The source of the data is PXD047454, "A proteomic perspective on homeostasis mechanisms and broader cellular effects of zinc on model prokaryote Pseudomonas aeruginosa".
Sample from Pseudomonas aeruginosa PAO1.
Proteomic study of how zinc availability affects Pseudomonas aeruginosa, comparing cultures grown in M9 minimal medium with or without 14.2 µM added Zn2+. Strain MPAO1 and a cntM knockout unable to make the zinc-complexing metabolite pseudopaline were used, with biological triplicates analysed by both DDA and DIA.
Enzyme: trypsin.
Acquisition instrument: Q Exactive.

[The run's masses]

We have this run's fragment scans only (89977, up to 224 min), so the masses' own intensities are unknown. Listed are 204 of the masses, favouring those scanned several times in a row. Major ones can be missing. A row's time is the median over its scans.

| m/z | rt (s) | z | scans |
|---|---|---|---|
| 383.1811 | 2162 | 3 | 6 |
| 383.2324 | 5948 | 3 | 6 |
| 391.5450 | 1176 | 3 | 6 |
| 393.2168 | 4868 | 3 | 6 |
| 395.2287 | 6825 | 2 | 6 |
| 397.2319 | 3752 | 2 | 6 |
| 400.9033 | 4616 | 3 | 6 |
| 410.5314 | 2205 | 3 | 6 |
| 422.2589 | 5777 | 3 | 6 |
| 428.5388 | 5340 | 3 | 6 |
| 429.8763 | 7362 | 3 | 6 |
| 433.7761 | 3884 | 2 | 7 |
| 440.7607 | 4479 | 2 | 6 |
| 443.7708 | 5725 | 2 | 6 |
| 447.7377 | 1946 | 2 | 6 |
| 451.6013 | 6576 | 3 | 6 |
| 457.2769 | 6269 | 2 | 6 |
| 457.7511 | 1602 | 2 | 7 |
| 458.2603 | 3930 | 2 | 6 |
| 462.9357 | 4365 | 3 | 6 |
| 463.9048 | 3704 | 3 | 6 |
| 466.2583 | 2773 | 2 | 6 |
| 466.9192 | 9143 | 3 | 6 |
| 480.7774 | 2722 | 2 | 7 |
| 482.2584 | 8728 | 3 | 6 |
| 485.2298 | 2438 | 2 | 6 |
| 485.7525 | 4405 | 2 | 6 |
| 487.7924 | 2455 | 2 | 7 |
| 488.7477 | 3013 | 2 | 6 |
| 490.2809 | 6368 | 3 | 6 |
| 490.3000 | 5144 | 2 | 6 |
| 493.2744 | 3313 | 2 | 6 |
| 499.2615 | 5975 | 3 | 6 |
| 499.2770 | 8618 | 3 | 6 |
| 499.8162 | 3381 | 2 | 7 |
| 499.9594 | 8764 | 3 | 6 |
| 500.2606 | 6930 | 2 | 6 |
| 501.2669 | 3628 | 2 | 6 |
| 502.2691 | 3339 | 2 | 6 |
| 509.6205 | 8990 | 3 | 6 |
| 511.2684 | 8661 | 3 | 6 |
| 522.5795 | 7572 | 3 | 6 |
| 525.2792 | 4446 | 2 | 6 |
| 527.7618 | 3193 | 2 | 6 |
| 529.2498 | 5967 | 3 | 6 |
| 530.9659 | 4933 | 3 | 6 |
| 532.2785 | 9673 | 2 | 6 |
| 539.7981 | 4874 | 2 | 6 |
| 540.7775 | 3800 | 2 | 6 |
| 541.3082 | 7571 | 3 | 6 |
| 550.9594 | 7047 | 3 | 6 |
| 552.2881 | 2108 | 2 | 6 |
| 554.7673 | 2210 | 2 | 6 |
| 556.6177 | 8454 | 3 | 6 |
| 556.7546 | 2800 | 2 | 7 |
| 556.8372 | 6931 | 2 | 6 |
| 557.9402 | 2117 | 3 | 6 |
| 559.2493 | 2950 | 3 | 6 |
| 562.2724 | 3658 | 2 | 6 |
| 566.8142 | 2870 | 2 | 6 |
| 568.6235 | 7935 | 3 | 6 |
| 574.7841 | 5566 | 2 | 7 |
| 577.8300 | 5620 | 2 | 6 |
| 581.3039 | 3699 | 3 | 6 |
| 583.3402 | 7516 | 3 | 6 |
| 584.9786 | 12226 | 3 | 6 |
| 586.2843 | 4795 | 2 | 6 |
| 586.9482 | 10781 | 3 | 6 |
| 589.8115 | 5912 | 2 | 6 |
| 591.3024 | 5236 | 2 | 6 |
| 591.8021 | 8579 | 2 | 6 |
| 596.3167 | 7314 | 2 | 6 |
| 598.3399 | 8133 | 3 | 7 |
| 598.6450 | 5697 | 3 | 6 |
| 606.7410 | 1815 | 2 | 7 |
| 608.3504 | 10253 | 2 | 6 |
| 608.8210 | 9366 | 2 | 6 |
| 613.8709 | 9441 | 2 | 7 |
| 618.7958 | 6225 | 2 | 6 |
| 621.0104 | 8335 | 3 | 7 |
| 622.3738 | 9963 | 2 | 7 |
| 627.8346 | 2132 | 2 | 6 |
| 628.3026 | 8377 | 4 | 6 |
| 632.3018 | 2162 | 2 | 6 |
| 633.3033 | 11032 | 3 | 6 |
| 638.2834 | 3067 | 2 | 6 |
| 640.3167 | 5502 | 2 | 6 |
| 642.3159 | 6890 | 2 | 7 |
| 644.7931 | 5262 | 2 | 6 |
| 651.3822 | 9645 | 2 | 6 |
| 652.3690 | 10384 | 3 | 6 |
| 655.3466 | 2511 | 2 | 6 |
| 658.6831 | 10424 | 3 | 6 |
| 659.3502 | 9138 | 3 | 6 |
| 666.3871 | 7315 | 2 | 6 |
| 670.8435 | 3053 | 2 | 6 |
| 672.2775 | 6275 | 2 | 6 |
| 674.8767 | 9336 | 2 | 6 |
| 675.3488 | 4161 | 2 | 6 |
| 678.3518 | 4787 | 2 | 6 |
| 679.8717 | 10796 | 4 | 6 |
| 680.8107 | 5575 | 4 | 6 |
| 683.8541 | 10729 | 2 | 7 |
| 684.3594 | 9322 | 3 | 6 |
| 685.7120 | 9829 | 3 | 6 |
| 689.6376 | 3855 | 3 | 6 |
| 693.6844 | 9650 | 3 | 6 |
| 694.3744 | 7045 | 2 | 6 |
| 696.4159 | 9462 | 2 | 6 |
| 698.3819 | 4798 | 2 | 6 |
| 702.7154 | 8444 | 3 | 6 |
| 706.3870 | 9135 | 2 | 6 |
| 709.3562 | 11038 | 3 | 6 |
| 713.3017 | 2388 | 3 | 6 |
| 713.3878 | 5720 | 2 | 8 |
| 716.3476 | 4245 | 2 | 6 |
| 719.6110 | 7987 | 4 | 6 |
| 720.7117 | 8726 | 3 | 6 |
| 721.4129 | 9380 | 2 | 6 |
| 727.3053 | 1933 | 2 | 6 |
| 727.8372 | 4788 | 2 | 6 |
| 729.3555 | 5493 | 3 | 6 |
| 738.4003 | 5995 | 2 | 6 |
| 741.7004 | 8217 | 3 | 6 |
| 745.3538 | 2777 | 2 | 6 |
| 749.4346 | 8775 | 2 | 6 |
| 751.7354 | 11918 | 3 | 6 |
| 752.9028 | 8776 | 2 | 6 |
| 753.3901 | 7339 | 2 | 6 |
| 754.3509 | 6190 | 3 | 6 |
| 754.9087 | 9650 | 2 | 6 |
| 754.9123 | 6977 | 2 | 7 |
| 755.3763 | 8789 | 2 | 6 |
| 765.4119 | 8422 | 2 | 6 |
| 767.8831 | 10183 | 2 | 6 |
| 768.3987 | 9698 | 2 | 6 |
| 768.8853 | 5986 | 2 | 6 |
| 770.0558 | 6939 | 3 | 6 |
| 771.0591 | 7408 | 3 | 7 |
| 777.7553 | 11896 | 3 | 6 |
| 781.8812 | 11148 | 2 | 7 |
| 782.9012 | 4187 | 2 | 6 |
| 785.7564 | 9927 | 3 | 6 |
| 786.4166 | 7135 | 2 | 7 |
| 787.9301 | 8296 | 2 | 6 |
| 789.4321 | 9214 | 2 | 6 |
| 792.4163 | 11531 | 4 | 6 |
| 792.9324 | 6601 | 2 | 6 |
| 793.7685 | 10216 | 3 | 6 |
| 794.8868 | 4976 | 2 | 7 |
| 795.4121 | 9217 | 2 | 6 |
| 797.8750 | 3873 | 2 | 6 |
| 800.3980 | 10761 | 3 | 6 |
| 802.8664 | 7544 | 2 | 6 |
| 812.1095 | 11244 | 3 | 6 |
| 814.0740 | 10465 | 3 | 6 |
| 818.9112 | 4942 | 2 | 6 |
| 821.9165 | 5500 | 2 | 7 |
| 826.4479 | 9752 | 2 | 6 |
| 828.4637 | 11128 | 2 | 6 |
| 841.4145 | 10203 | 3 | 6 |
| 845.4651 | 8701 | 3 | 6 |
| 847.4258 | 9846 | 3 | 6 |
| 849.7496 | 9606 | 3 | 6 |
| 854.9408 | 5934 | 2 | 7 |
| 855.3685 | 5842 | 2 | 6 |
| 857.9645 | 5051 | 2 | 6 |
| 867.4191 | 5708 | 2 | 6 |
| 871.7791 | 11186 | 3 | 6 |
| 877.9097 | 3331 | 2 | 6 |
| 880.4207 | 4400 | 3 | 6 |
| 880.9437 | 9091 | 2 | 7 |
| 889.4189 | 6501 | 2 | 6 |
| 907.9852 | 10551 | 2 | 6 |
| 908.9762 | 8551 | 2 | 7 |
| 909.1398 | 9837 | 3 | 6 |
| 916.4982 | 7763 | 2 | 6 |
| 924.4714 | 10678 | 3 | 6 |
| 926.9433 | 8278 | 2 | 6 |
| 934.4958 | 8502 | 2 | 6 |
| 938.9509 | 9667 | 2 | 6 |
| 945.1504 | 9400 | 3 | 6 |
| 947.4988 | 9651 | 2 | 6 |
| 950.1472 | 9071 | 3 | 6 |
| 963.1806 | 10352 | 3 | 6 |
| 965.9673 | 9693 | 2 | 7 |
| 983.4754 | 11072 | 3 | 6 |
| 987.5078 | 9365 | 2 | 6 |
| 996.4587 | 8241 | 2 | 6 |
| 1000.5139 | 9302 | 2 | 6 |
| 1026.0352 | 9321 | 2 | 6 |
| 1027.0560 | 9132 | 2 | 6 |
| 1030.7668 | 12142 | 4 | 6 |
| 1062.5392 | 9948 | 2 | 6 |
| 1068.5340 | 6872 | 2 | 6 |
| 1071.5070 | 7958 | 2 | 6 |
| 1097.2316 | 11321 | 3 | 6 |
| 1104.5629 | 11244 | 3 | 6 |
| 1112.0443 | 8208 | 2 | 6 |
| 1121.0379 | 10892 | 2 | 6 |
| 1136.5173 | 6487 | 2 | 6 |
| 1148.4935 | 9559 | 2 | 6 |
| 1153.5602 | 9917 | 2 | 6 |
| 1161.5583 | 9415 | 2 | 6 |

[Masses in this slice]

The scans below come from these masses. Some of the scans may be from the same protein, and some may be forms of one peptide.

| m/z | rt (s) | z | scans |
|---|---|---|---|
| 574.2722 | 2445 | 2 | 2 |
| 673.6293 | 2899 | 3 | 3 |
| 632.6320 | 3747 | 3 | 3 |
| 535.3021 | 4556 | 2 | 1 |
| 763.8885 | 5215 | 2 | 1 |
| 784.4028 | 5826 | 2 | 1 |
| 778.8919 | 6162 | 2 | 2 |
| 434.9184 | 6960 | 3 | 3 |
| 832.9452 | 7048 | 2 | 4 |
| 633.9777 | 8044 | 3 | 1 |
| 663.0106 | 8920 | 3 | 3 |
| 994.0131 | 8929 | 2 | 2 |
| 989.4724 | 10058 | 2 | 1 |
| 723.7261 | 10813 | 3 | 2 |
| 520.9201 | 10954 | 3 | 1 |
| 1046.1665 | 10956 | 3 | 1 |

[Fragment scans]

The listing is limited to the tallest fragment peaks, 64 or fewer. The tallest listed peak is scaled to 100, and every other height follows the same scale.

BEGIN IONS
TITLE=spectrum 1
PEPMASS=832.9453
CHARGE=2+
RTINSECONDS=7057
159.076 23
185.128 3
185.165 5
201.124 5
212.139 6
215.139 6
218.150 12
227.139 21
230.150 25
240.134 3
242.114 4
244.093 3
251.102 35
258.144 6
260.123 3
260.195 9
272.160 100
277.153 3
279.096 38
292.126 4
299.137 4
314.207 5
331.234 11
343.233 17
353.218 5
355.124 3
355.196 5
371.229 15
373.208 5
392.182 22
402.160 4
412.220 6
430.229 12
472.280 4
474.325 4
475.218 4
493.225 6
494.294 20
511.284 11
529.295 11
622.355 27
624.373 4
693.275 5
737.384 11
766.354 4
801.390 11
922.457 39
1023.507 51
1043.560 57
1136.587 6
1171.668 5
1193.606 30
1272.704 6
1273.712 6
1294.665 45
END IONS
Labelled peaks: y2 = 218.150 | y3 = 331.234 | y4 = 494.294 | y6 = 622.355 | y7 = 737.384 | y9 = 922.457 | y10 = 1023.507 | y11 = 1136.587 | y12 = 1193.606 | y13 = 1294.665 | b2 = 159.076 | b3 = 272.160 | b4 = 371.229 | b5 = 472.280 | b6 = 529.295 | y2-NH3 = 201.124 | y3-NH3 = 314.207 | b4-H2O = 353.218 | b6-H2O = 511.284 | b7-H2O = 624.373 | a4 = 343.233 | int(AL) = 185.128 | int(IT) = 215.139 | int(VTG-H2O) = 240.134 | int(QD) = 244.093 | int(VTG) = 258.144 | int(YL) = 277.153 | int(GAY) = 292.126 | int(TGIT) = 373.208 | int(TGQD) = 402.160
Putative IDs:
1. SALVTGITGQDGAYLAK (confident)
Likely co-fragmented peptide: DYLTKPVDEETLLK (2+), giving y2 = 260.195 | b2 = 279.096 | b3 = 392.182 | y4 = 474.325 | b4 = 493.225 | y9 = 1043.560 | y11 = 1272.704

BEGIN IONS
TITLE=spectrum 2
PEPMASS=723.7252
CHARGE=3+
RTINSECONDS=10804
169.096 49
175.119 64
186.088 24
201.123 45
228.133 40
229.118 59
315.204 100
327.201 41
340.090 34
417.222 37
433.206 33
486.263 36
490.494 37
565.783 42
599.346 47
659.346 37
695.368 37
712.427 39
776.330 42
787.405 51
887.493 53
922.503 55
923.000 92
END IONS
Labelled peaks: y3 = 315.204 | y5 = 486.263 | y6 = 599.346 | y7 = 712.427 | y17 2+ = 922.503 | b2 = 229.118 | a2 = 201.123 | y17 2+ M+1 = 923.000
Putative IDs:
1. IDPAFFRPAEVDVLLGNPAK (probable)

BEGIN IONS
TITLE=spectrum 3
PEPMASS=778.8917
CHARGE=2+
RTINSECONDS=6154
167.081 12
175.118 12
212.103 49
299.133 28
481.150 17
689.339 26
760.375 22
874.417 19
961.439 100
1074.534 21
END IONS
Labelled peaks: y1 = 175.118 | y5 = 689.339 | y6 = 760.375 | y7 = 874.417 | y9 = 1074.534 | int(PN) = 212.103 | int(PNS) = 299.133
Putative IDs:
1. LAPNSLSNAEAWQR (probable)

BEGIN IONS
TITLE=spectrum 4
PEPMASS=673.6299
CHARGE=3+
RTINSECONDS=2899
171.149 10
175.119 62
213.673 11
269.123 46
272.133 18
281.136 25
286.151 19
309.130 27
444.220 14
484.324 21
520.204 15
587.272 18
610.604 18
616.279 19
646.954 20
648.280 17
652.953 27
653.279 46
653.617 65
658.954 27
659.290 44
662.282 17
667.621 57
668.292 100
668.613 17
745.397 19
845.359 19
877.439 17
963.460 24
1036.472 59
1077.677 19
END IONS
Labelled peaks: none made
Putative IDs: not identified

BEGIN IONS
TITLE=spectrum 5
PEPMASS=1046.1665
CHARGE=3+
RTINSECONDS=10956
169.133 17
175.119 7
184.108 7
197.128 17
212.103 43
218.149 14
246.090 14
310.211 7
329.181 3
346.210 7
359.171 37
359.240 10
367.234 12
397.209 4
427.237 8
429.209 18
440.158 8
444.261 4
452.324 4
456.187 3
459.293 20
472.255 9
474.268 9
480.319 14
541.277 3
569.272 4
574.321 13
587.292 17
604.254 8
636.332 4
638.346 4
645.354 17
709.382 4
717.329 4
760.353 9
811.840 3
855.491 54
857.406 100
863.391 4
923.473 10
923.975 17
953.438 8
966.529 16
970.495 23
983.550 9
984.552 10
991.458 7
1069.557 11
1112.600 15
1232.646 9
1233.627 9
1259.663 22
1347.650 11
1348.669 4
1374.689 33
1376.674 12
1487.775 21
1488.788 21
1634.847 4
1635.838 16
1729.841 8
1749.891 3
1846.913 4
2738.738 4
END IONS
Labelled peaks: none made
Putative IDs: unidentified
Part of the spectrum fits: MNPNFLDFEQPIADLQAK (2+), giving y2 = 218.149 | b2 = 246.090 | y3 = 346.210 | y4 = 459.293 | y5 = 574.321 | b5 = 604.254 | y6 = 645.354 | y8 = 855.491 | y9 = 983.550 | y10 = 1112.600 | y11 = 1259.663 | y12 = 1374.689 | y13 = 1487.775 | y14 = 1634.847

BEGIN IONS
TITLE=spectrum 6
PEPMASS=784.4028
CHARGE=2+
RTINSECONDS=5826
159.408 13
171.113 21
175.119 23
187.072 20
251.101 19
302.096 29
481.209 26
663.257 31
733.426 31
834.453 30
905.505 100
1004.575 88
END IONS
Labelled peaks: y1 = 175.119 | y7 = 733.426 | y9 = 905.505 | y10 = 1004.575 | b2 = 187.072 | b3 = 302.096 | int(VA) = 171.113
Putative IDs:
1. ADDYVVATGVTTTVR (confident)

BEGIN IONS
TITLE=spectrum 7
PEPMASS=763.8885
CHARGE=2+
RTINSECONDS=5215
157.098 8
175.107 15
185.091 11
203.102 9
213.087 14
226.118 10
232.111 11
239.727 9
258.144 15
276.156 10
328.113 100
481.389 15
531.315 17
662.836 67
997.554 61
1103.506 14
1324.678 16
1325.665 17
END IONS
Labelled peaks: y2 = 276.156 | y5 = 531.315 | y9 = 997.554 | y12 = 1324.678 | y12 2+ = 662.836 | b2 = 203.102 | y2-H2O = 258.144 | b2-H2O = 185.091 | a2 = 175.107 | int(PD) = 213.087 | int(PQ) = 226.118 | int(PDD) = 328.113
Putative IDs:
1. TTPDDPQLQAAIEK (probable)

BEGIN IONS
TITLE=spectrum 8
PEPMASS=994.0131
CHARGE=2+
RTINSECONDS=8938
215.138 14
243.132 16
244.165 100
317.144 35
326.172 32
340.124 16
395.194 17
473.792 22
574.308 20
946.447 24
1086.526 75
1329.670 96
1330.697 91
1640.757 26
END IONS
Labelled peaks: y2 = 244.165 | y11 = 1329.670 | b2 = 243.132 | b3-H2O = 326.172 | a2 = 215.138 | int(TSQ) = 317.144
Putative IDs:
1. EITSQVPLAFHLEYDPK (possible)

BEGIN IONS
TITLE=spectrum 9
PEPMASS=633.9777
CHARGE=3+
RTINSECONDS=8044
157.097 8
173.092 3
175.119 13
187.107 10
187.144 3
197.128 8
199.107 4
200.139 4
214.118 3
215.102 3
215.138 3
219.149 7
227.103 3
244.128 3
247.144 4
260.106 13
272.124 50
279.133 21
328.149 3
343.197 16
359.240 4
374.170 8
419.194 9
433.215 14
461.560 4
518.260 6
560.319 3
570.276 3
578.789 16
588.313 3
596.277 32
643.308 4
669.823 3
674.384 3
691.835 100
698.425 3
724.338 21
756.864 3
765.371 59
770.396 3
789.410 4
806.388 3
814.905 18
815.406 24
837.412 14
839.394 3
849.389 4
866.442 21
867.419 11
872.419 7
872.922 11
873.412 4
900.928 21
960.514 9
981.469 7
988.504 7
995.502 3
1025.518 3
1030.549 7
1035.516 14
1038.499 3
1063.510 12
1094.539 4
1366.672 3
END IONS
Labelled peaks: none made
Putative IDs: unidentified
Part of the spectrum fits: MQVNISGHQLDVTDALR (3+), giving y1 = 175.119 | b2 = 260.106 | y3 = 359.240 | y6 = 674.384 | y7 = 789.410 | b8 = 867.419 | y9 = 1030.549

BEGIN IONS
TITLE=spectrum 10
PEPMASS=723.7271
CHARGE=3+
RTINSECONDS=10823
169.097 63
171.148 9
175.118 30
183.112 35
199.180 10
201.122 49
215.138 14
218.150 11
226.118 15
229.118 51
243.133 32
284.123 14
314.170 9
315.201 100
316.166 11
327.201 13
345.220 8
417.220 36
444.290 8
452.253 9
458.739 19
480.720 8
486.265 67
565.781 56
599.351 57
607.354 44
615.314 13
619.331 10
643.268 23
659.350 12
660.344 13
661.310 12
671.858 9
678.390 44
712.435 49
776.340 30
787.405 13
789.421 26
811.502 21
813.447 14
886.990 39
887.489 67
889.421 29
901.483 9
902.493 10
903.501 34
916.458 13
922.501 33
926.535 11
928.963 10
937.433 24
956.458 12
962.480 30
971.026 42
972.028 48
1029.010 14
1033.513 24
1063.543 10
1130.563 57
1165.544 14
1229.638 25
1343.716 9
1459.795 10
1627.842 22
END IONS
Same precursor as scan 2 and at about the same time. The peaks in common include that scan's b2, y3, y5, y6, y7 and y17 2+.
Labelled peaks: y2 = 218.150 | y3 = 315.201 | y5 = 486.265 | y6 = 599.351 | y7 = 712.435 | y8 = 811.502 | y9 = 926.535 | y15 2+ = 813.447 | y16 2+ = 886.990 | y17 2+ = 922.501 | y18 2+ = 971.026 | b2 = 229.118 | a2 = 201.122 | int(DPA) = 284.123 | int(VDV) = 314.170 | int(PAF) = 316.166 | int(PAFFR) = 619.331 | y16 2+ M+1 = 887.489
Putative IDs:
1. IDPAFFRPAEVDVLLGNPAK (confident)

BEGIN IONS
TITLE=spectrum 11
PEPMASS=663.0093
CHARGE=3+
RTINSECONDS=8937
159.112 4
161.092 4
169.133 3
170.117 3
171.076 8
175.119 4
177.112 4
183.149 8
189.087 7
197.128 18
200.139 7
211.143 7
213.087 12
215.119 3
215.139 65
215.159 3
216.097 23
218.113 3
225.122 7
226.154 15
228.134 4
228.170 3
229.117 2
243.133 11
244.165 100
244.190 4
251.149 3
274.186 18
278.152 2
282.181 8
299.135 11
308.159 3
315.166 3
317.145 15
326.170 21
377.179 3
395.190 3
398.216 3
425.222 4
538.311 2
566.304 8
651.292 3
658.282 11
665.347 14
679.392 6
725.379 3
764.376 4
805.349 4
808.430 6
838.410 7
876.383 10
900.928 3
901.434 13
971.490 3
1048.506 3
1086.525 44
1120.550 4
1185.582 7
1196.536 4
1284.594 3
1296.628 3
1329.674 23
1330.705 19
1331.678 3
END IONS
Labelled peaks: y2 = 244.165 | y5 = 651.292 | y6 = 764.376 | y7 = 901.434 | y8 = 1048.506 | y11 = 1329.674 | y11 2+ = 665.347 | b2 = 243.133 | y2-H2O = 226.154 | y5-H2O 2+ = 317.145 | b2-H2O = 225.122 | b3-H2O = 326.170 | a2 = 215.139 | int(TS-CO) = 161.092 | int(VP-CO) = 169.133 | int(TS-H2O) = 171.076 | int(PL-CO) = 183.149 | int(TS) = 189.087 | int(VP) = 197.128 | int(QV-CO) = 200.139 | int(PL) = 211.143 | int(DP) = 213.087 | int(SQ) = 216.097 | int(QV) = 228.134 | int(HL) = 251.149 | int(PLA) = 282.181 | int(SQV) = 315.166 | int(FHL) = 398.216 | int(PLAFH) = 566.304 | int(PLAFHL) = 679.392
Putative IDs:
1. EITSQVPLAFHLEYDPK (probable)

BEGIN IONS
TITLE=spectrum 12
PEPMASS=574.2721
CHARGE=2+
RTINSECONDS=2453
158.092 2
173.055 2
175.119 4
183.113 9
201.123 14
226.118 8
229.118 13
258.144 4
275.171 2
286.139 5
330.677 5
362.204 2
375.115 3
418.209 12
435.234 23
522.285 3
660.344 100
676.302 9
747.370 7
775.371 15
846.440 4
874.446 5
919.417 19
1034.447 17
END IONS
Labelled peaks: y1 = 175.119 | y3 = 435.234 | y5 = 660.344 | y5 2+ = 330.677 | y6 = 775.371 | y8 = 919.417 | y9 = 1034.447 | b2 = 229.118 | b3 = 286.139 | y1-NH3 = 158.092 | y3-NH3 = 418.209 | a2 = 201.123 | a3 = 258.144 | int(DG) = 173.055 | int(PQ) = 226.118 | int(DGSD) = 375.115
Putative IDs:
1. LDGSDPQPYR (confident)

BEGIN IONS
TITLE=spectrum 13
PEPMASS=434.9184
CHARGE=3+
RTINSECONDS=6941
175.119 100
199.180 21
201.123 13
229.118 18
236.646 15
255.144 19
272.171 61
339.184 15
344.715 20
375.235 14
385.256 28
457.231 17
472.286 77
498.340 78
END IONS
Labelled peaks: y1 = 175.119 | y2 = 272.171 | y3 = 385.256 | y4 = 472.286 | y4 2+ = 236.646 | y2-NH3 = 255.144 | int(SI) = 201.123
Putative IDs:
1. GRVYRQASIPR (probable)
2. FKELESALLPR (unlikely)

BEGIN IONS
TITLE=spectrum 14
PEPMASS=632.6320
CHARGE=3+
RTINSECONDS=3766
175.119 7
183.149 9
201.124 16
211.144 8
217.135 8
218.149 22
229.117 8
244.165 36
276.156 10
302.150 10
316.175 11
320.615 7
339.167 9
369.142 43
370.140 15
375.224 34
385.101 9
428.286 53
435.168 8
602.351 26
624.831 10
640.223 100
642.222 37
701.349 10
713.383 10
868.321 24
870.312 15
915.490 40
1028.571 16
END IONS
Labelled peaks: none made
Putative IDs: no confident match

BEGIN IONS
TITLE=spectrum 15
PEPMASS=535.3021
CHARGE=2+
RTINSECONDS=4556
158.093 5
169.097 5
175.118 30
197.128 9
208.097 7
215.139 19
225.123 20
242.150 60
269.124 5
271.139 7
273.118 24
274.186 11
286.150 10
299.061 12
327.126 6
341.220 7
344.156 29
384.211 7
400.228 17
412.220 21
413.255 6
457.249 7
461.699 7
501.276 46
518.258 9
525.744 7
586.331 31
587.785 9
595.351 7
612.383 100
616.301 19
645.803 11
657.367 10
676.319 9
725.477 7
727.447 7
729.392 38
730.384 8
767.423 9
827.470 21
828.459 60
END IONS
Labelled peaks: y1 = 175.118 | y4 = 400.228 | y5 = 501.276 | y6 = 616.301 | y7 = 729.392 | y8 = 828.459 | b2 = 242.150 | b3 = 341.220 | b7 = 767.423 | y1-NH3 = 158.093 | y3-NH3 = 286.150 | b2-NH3 = 225.123 | int(PA) = 169.097
Putative IDs:
1. LQVLDTPAGR (confident)

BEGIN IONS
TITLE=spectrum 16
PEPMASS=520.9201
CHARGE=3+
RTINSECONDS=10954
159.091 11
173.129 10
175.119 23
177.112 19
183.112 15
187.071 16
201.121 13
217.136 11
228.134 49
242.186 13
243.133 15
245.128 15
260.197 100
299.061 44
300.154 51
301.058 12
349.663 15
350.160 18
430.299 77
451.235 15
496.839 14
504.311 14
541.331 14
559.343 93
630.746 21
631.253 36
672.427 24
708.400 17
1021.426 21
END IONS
Labelled peaks: none made
Putative IDs: not identified

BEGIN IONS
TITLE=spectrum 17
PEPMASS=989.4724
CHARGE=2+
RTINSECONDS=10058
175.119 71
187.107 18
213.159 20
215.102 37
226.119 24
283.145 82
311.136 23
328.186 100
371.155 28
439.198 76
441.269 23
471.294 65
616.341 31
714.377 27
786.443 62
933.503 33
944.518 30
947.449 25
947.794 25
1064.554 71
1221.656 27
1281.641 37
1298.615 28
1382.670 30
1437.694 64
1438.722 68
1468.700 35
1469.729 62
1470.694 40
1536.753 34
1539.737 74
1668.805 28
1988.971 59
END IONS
Labelled peaks: y1 = 175.119 | y5 = 616.341 | y7 = 786.443 | y8 = 933.503 | y9 = 1064.554 | y13 = 1468.700 | y14 = 1539.737 | b2 = 311.136 | b3 = 439.198 | a2 = 283.145
Putative IDs:
1. FYQASTSEMFGLIQAER (confident)

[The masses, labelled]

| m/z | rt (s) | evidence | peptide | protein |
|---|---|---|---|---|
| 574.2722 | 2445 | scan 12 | LDGSDPQPYR | Lipoprotein (Q9HXW6) |
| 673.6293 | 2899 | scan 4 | unlabelled | - |
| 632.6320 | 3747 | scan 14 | unlabelled | - |
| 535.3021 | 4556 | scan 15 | LQVLDTPAGR | CN hydrolase domain-containing protein (Q9HZB5) |
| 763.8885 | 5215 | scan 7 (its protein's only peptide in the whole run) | TTPDDPQLQAAIEK | Glutathione peroxidase (Q9I457) (rests on one peptide) |
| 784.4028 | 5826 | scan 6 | ADDYVVATGVTTTVR | gmd |
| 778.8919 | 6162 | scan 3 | LAPNSLSNAEAWQR | CN hydrolase domain-containing protein (Q9HZB5) |
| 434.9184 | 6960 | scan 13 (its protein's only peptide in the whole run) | GRVYRQASIPR | Integrase (A0A367ME85) (rests on one peptide) |
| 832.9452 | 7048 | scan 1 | SALVTGITGQDGAYLAK | gmd |
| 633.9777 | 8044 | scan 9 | unlabelled | - |
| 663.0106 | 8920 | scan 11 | EITSQVPLAFHLEYDPK | Lipoprotein (Q9HXW6) |
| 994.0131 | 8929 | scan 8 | EITSQVPLAFHLEYDPK (uncertain) | Lipoprotein (Q9HXW6), if the peptide is right |
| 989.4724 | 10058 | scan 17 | FYQASTSEMFGLIQAER | gmd |
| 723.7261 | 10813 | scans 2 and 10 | IDPAFFRPAEVDVLLGNPAK | gmd |
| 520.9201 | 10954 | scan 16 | unlabelled | - |
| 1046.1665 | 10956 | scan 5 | unlabelled | - |

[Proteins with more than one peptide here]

- Scans 1, 2, 6, 10 and 17: 4 peptides of GDP-mannose 4,6-dehydratase (gmd, Q51366). These scans cover residues 4-20, 121-137, 239-253 and 273-292 of its 323 residues.
- Scans 3 and 15: 2 peptides of CN hydrolase domain-containing protein (PA3093, Q9HZB5). These scans cover residues 237-246 and 302-315 of its 372 residues.
- Scans 11 and 12: 2 peptides of Lipoprotein (PA3674, Q9HXW6). These scans cover residues 68-84 and 116-125 of its 132 residues. Scan 8 may belong here too.